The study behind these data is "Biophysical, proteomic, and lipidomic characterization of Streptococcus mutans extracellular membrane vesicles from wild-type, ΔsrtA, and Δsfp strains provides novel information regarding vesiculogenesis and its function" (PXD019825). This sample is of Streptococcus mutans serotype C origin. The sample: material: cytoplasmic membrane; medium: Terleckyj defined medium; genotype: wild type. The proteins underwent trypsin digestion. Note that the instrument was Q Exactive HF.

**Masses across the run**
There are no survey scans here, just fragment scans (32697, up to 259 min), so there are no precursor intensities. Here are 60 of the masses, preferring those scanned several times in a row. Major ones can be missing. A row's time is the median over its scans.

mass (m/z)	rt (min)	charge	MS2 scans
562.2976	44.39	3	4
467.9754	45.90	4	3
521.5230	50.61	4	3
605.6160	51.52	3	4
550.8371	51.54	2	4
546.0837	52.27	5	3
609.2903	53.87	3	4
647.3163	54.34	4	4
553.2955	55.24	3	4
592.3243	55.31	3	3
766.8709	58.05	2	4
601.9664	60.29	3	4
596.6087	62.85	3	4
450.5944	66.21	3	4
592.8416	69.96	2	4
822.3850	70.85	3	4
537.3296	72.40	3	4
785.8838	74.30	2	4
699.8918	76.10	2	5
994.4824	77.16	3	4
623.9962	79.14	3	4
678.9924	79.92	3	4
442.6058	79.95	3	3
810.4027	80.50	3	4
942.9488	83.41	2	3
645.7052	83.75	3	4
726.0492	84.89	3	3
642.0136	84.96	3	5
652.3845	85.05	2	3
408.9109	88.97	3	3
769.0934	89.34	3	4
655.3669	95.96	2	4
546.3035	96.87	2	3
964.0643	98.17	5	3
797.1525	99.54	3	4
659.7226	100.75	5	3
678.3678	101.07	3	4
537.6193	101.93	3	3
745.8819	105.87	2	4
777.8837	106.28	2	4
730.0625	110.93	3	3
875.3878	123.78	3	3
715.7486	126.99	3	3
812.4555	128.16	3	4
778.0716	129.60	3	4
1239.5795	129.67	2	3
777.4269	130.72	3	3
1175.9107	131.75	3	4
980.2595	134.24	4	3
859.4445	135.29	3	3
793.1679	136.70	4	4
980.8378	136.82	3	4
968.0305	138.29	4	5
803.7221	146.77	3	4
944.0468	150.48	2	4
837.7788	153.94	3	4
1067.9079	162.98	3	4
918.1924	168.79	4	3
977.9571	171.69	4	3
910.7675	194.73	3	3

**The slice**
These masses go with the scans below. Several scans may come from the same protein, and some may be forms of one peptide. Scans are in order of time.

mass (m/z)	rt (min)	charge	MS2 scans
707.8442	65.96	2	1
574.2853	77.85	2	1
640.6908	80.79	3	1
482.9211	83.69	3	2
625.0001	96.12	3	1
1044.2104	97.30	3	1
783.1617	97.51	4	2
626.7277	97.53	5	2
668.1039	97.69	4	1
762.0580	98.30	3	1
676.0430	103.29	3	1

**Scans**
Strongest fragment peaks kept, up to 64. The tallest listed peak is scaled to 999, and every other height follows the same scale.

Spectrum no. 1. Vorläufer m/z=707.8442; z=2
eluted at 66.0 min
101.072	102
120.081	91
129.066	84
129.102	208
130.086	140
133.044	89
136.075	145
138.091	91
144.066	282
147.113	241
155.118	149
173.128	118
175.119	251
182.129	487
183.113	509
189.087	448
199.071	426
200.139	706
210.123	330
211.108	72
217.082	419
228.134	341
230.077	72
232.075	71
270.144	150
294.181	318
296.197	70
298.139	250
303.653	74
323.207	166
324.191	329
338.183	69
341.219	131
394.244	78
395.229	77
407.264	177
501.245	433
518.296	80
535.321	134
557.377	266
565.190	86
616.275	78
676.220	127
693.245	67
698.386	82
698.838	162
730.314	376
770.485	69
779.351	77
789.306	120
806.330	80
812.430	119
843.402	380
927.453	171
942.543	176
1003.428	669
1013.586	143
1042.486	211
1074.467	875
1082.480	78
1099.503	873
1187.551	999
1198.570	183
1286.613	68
Top hit: QVLAC[Carbamidomethyl]LNDYYR
Conf.: 0.99
Protein: Cysteine desulfurase (IGS65_006575, A0AAX1K0X7)
Fragment assignments: y9 (1187.551) | y8 (1074.467) | a2 (200.139) | y7 (1003.428) | y3 (501.245) | y6 (843.402) | y5 (730.314) | b2 (228.134) | b2-H2O (210.123) | b3-NH3 (324.191) | y1 (175.119) | b3-H2O (323.207) | precursor-H2O^2 (698.838) | imm(Y) (136.075) | b3 (341.219) | a1 (101.072) | imm(C(cam)) (133.044) | y4 (616.275) | b4-H2O (394.244) | b4-NH3 (395.229) | b2-NH3 (211.108) | internal-ND (230.077) | internal-AC[Carbamidomethyl] (232.075) | y2 (338.183) | y10 (1286.613)
Probably co-isolated: DTVGDDNYQIFK [z=2] - y1 (147.113) | b2 (217.082) | y2 (294.181) | y3 (407.264) | y4 (535.321) | y5 (698.386) | y6 (812.430) | y7 (927.453) | y8 (1042.486) | y9 (1099.503) | y10 (1198.570)

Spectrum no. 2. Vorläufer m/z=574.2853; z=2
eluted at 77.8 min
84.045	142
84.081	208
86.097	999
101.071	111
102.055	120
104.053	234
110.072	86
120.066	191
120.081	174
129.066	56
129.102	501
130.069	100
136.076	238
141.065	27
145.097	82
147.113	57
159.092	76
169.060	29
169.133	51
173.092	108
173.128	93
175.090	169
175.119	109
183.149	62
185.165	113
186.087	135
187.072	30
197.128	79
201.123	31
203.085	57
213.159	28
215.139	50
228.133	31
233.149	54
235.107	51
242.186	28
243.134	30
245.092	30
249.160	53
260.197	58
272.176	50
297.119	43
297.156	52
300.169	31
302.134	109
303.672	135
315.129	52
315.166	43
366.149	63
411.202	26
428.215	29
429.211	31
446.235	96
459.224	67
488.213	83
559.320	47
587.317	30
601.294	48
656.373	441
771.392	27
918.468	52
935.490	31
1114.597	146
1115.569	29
Top hit: unassigned

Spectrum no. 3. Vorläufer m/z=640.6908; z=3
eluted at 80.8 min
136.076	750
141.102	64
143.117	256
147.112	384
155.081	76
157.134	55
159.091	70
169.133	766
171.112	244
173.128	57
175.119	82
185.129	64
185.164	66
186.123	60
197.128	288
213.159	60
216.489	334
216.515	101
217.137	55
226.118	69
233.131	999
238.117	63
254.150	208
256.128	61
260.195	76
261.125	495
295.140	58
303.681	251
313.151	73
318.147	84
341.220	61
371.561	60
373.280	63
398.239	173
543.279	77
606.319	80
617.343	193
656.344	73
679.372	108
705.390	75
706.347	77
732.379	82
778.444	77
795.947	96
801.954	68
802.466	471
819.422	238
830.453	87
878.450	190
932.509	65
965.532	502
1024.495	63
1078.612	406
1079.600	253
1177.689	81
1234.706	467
Top hit: M[Oxidation]LGPTGIGVLYGKEDILK
Conf.: 0.99
Protein: Cysteine desulfurase (IGS65_006575, A0AAX1K0X7)
Fragment assignments: a2 (233.131) | imm(Y) (136.076) | y8 (965.532) | b2 (261.125) | y7 (802.466) | y11 (1234.706) | y9 (1078.612) | y1 (147.112) | b2-CH4SO (197.128) | internal-LG-CO (143.117) | internal-LG (171.112) | b3-CH4SO (254.150) | y5 (617.343) | b8-CH4SO (679.372) | y16^2 (830.453) | b3 (318.147) | y10 (1177.689) | b9-CH4SO (778.444) | internal-GP (155.081) | y2 (260.195) | internal-GPTG (313.151) | y15^2 (801.954) | internal-VL-CO (185.164) | y3 (373.280) | internal-GPT-H2O (238.117) | internal-GPT (256.128) | internal-VL (213.159) | internal-GK (186.123)

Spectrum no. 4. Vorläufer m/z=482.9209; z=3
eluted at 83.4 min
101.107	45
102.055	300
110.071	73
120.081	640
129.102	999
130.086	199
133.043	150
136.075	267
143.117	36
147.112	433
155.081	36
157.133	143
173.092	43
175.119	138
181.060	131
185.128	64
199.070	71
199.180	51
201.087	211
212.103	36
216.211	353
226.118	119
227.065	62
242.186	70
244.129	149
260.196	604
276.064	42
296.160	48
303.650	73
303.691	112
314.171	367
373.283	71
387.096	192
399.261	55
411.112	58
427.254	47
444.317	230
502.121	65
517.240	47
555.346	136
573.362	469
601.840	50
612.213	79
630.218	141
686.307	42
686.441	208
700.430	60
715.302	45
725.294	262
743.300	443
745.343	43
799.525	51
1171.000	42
Top hit: EDC[Carbamidomethyl]DKLIEAILK
Conf.: 0.99
Protein: Cysteine desulfurase (IGS65_006575, A0AAX1K0X7)
Fragment assignments: y1-H2O (129.102) | y2 (260.196) | y5 (573.362) | b6-H2O (743.300) | y1 (147.112) | internal-IEA (314.171) | a1 (102.055) | y4 (444.317) | internal-EA (201.087) | y6 (686.441) | y1-NH3 (130.086) | b3-H2O (387.096) | imm(C(cam)) (133.043) | internal-DK (244.129) | internal-AI-CO (157.133) | b5-H2O (630.218) | y5-H2O (555.346) | y3 (373.283) | y2-H2O (242.186) | b4-H2O (502.121) | internal-AI (185.128) | b2-H2O (227.065) | y7 (799.525) | y10^2 (601.840) | internal-IEA-H2O (296.160) | internal-C[Carbamidomethyl]DKL (517.240) | internal-LIEA (427.254) | imm(K) (101.107) | internal-EA-CO (173.092) | internal-DC[Carbamidomethyl] (276.064)

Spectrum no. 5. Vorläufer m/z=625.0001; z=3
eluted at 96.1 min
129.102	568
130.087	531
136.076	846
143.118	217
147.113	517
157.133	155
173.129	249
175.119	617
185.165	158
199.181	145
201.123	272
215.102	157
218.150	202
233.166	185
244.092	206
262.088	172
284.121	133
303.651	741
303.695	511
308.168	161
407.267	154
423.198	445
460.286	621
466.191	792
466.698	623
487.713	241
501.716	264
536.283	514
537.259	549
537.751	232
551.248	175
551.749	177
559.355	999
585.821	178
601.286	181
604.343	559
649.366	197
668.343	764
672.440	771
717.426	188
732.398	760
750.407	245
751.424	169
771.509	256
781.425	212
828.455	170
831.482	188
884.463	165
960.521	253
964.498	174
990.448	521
Top hit: LDHGILTVDQINM[Oxidation]FLK
Conf.: 0.99
Protein: NAD(P)H-dependent oxidoreductase (IGS65_002795, A0AAX1K3Y3)
Fragment assignments: y5 (668.343) | b7-H2O (732.398) | y1-H2O (129.102) | y5-CH4SO (604.343) | y1-NH3 (130.087) | y1 (147.113) | b5 (536.283) | b4 (423.198) | a2 (201.123) | b7 (750.407) | y6 (781.425) | b6 (649.366) | y6-CH4SO (717.426) | y3 (407.267)

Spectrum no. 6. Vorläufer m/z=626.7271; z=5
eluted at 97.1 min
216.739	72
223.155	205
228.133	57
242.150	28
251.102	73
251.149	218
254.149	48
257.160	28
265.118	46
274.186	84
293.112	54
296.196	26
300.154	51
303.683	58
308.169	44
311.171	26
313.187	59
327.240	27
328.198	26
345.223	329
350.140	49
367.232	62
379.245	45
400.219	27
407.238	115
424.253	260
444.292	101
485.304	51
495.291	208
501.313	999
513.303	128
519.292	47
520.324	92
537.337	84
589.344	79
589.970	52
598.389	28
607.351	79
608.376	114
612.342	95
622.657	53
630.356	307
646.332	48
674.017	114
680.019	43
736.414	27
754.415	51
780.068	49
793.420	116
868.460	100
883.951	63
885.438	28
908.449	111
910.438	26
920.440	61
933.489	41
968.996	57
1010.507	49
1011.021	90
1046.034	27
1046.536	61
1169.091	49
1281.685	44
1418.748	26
Top hit: HIGVISFNLEGLHPHDVATALDYEGVAVR
Conf.: 0.99
Protein: Cysteine desulfurase (IGS65_006575, A0AAX1K0X7)
Fragment assignments: y5 (501.313) | y3 (345.223) | y6 (630.356) | b2 (251.149) | a2 (223.155) | y7 (793.420) | b4 (407.238) | y19^3 (674.017) | y8 (908.449) | y4 (444.292) | b8 (868.460) | y6-H2O (612.342) | b5 (520.324) | b19-NH3^2 (1011.021) | y2 (274.186) | b6-H2O (589.344) | b6 (607.351) | b16^2 (883.951) | b20-NH3^2 (1046.536) | internal-NL (228.133) | b18^2 (968.996) | internal-YE (293.112) | b17^3 (622.657) | b7 (754.415) | internal-LEG (300.154) | y19^2 (1010.507) | b22^2 (1169.091) | b18^3 (646.332) | internal-YE-CO (265.118) | a4 (379.245) | b3 (308.169) | b19^3 (680.019) | b17^2 (933.489) | y2-NH3 (257.160) | b20-H2O^2 (1046.034) | b7-H2O (736.414) | y3-NH3 (328.198)

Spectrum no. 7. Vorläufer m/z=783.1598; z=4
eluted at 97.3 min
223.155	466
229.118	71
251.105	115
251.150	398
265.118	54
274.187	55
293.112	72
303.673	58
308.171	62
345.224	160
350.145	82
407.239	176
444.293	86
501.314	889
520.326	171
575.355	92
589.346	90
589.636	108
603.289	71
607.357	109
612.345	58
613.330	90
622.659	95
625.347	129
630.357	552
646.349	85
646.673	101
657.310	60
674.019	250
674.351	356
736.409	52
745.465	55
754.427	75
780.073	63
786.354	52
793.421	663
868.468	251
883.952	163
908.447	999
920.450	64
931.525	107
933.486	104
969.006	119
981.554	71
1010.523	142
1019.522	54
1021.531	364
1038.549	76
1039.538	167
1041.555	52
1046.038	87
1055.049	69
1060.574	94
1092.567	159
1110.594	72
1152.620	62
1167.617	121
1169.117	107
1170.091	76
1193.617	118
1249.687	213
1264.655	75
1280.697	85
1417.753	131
Same neutral mass as scan 6, in a different charge state and at about the same time. The peaks in common include scan 6's y3, y4, y5, y6, y7, y8, y19^2 and y19^3.
Top hit: HIGVISFNLEGLHPHDVATALDYEGVAVR
Conf.: 0.99
Protein: Cysteine desulfurase (IGS65_006575, A0AAX1K0X7)
Fragment assignments: y8 (908.447) | y5 (501.314) | y7 (793.421) | y6 (630.357) | a2 (223.155) | b2 (251.150) | y9 (1021.531) | y19^3 isotope (674.351) | b8 (868.468) | y19^3 (674.019) | b4 (407.239) | b5 (520.326) | b16^2 (883.952) | y3 (345.224) | y10 (1092.567) | y19^2 (1010.523) | b13 (1417.753) | b11 (1167.617) | b18^2 (969.006) | y11 (1193.617) | b6 (607.357) | b16^3 (589.636) | b17^2 (933.486) | b17^3 (622.659) | y6-NH3 (613.330) | b6-H2O (589.346) | b20-H2O^2 (1046.038) | y4 (444.293) | b12 (1280.697) | internal-PHD (350.145) | y12 (1264.655) | b7 (754.427) | b10 (1110.594) | internal-YE (293.112) | internal-LD (229.118) | b9 (981.554) | b20^2 (1055.049) | b3 (308.171) | y6-H2O (612.345) | y2 (274.187) | b19^2 (1019.522) | internal-YE-CO (265.118) | b7-H2O (736.409)

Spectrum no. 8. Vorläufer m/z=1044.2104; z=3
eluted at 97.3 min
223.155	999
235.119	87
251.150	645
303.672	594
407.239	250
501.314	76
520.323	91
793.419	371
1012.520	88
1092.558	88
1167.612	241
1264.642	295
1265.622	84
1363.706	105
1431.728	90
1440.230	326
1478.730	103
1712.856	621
Top hit: HIGVISFNLEGLHPHDVATALDYEGVAVR with an M+1 precursor
Conf.: 0.90
Protein: Cysteine desulfurase (IGS65_006575, A0AAX1K0X7)
Fragment assignments: a2 (223.155) | b2 (251.150) | y16 (1712.856) | y7 (793.419) | y27^2 (1440.230) | y12 (1264.642) | b4 (407.239) | b11 (1167.612) | y13 (1363.706) | y14 (1478.730) | b5 (520.323) | y27-NH3^2 (1431.728) | y10 (1092.558) | internal-HP (235.119) | y5 (501.314)

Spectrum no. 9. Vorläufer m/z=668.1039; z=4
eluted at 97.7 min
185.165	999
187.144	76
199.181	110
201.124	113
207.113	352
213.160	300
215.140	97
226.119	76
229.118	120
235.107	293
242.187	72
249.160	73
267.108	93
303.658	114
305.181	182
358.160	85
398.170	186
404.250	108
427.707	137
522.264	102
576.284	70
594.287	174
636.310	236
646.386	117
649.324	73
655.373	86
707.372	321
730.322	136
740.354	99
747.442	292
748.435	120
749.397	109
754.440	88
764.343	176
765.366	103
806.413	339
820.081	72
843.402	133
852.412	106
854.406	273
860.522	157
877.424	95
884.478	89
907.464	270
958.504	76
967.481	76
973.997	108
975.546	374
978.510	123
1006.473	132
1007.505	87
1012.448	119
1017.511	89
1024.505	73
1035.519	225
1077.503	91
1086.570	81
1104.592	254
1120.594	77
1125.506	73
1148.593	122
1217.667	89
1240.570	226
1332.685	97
Top hit: LVYAYLKDEELDLEDLTNKVSAK
Conf.: 0.99
Protein: Cysteine desulfurase (IGS65_006575, A0AAX1K0X7)
Fragment assignments: a2 (185.165) | y9 (975.546) | b2 (213.160) | y7 (747.442) | y10 (1104.592) | internal-YAY (398.170) | y3 (305.181) | y8 (860.522) | y6 (646.386) | y2-NH3 (201.124) | y17^2 (973.997) | y4 (404.250) | y12 (1332.685) | y11 (1217.667) | internal-ELD (358.160) | y10-H2O (1086.570) | y9-NH3 (958.504)

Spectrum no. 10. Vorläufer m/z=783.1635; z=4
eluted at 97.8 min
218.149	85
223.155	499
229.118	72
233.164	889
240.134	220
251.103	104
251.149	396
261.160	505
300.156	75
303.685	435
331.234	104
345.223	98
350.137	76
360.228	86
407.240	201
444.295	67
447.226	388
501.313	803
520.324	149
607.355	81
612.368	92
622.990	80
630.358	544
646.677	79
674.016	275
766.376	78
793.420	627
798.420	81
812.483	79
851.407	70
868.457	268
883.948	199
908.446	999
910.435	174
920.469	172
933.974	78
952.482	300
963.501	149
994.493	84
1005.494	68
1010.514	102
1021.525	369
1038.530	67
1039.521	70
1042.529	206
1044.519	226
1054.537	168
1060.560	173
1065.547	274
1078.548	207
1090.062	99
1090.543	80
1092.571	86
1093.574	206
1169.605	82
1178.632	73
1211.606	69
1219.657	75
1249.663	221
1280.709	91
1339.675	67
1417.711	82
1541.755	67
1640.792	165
Same precursor as scan 7. The peaks in common include scan 7's y5, y6, y7, y8, y9, y10, y19^2 and y19^3.
Top hit: HIGVISFNLEGLHPHDVATALDYEGVAVR
Conf.: 0.90
Protein: Cysteine desulfurase (IGS65_006575, A0AAX1K0X7)
Fragment assignments: y8 (908.446) | y5 (501.313) | y7 (793.420) | y6 (630.358) | a2 (223.155) | b2 (251.149) | y9 (1021.525) | y19^3 (674.016) | b8 (868.457) | b10-NH3 (1093.574) | b4 (407.240) | b16^2 (883.948) | b5 (520.324) | y19^2 (1010.514) | y3 (345.223) | b12 (1280.709) | y10 (1092.571) | b6 (607.355) | internal-YEG (350.137) | internal-LEG (300.156) | internal-LD (229.118) | y4 (444.295)

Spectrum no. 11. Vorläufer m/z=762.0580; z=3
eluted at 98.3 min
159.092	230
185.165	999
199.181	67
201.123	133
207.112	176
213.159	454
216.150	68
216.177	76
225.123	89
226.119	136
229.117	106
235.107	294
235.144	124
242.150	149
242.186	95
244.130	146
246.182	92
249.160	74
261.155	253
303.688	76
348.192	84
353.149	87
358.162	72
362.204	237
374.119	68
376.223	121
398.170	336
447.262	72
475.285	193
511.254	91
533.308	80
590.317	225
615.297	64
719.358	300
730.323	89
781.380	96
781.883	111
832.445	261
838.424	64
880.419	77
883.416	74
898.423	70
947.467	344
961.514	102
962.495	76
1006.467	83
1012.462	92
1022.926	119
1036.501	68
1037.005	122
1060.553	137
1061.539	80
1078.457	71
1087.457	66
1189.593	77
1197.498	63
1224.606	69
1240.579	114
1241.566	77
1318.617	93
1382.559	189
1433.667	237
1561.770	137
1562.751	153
Against scan 9, this peptide measures about 385.23 Da lighter. Recurring here: that scan's b2. Moved by the same mass: scan 9's y6 to 261.155 (y2 here), y7 to 362.204 (y3 here), y8 to 475.285 (y4 here), y9 to 590.317 (y5 here), y10 to 719.358 (y6 here).
Top hit: LVYAYLKDEELDLEDLTNK
Conf.: 0.99
Protein: Cysteine desulfurase (IGS65_006575, A0AAX1K0X7)
Fragment assignments: a2 (185.165) | b2 (213.159) | y8 (947.467) | internal-YAY (398.170) | y6 (719.358) | internal-YA (235.107) | y7 (832.445) | y2 (261.155) | y12 (1433.667) | y3 (362.204) | y5 (590.317) | y4 (475.285) | internal-YA-CO (207.112) | y2-NH3 (244.130) | y9 (1060.553) | y13 (1561.770) | internal-LD-CO (201.123) | y17^2 isotope (1037.005) | b3 (376.223) | y13^2 isotope (781.883) | internal-LD (229.117) | y13^2 (781.380) | internal-LK (242.186) | y11 (1318.617) | internal-YAYL (511.254) | internal-AYL (348.192) | y10 (1189.593) | b4 (447.262) | internal-ELD (358.162) | b10 (1224.606) | internal-DEE (374.119) | y17^2 (1036.501)

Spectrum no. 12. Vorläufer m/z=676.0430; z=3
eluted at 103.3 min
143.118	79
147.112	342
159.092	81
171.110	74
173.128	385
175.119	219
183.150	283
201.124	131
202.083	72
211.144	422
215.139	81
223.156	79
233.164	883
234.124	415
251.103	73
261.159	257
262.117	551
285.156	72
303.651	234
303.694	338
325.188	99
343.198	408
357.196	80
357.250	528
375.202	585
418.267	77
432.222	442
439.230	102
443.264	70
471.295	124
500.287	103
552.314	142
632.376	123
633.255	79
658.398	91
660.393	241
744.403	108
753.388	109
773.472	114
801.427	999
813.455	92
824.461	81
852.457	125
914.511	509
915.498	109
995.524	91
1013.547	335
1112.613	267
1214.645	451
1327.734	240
Top hit: FISLTHISNVLGC[Carbamidomethyl]INPIK
Conf.: 0.99
Protein: Cysteine desulfurase (IGS65_006575, A0AAX1K0X7)
Fragment assignments: y7 (801.427) | a2 (233.164) | y3 (357.250) | y8 (914.511) | y11 (1214.645) | internal-PI (211.144) | internal-IS-CO (173.128) | y1 (147.112) | b9 (1013.547) | internal-PI-CO (183.150) | b10 (1112.613) | b2 (261.159) | y12 (1327.734) | internal-IS (201.124) | y4 (471.295) | y6 (744.403) | internal-SLTH (439.230) | internal-INP (325.188) | b9-H2O (995.524) | internal-LT (215.139) | internal-LG-CO (143.118) | internal-LG (171.110) | internal-SN (202.083) | b4-H2O (443.264)

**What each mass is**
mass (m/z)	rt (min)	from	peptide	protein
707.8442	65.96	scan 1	QVLAC[Carbamidomethyl]LNDYYR	Cysteine desulfurase (A0AAX1K0X7)
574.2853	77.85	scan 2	not assigned	-
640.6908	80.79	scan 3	M[Oxidation]LGPTGIGVLYGKEDILK	Cysteine desulfurase (A0AAX1K0X7)
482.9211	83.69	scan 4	EDC[Carbamidomethyl]DKLIEAILK	Cysteine desulfurase (A0AAX1K0X7)
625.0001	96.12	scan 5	LDHGILTVDQINM[Oxidation]FLK	NAD(P)H-dependent oxidoreductase (A0AAX1K3Y3)
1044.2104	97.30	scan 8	HIGVISFNLEGLHPHDVATALDYEGVAVR with an M+1 precursor	Cysteine desulfurase (A0AAX1K0X7)
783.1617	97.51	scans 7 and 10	HIGVISFNLEGLHPHDVATALDYEGVAVR	Cysteine desulfurase (A0AAX1K0X7)
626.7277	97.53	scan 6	HIGVISFNLEGLHPHDVATALDYEGVAVR	Cysteine desulfurase (A0AAX1K0X7)
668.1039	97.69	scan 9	LVYAYLKDEELDLEDLTNKVSAK	Cysteine desulfurase (A0AAX1K0X7)
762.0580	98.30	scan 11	LVYAYLKDEELDLEDLTNK	Cysteine desulfurase (A0AAX1K0X7)
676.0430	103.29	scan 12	FISLTHISNVLGC[Carbamidomethyl]INPIK	Cysteine desulfurase (A0AAX1K0X7)

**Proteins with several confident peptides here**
- Scans 1, 3, 4, 6, 7, 8, 9, 10, 11 and 12: 7 peptides of Cysteine desulfurase (IGS65_006575, A0AAX1K0X7). These scans cover residues 38-48, 140-162, 165-182, 225-242, 331-359 and 389-400 of its 409 residues.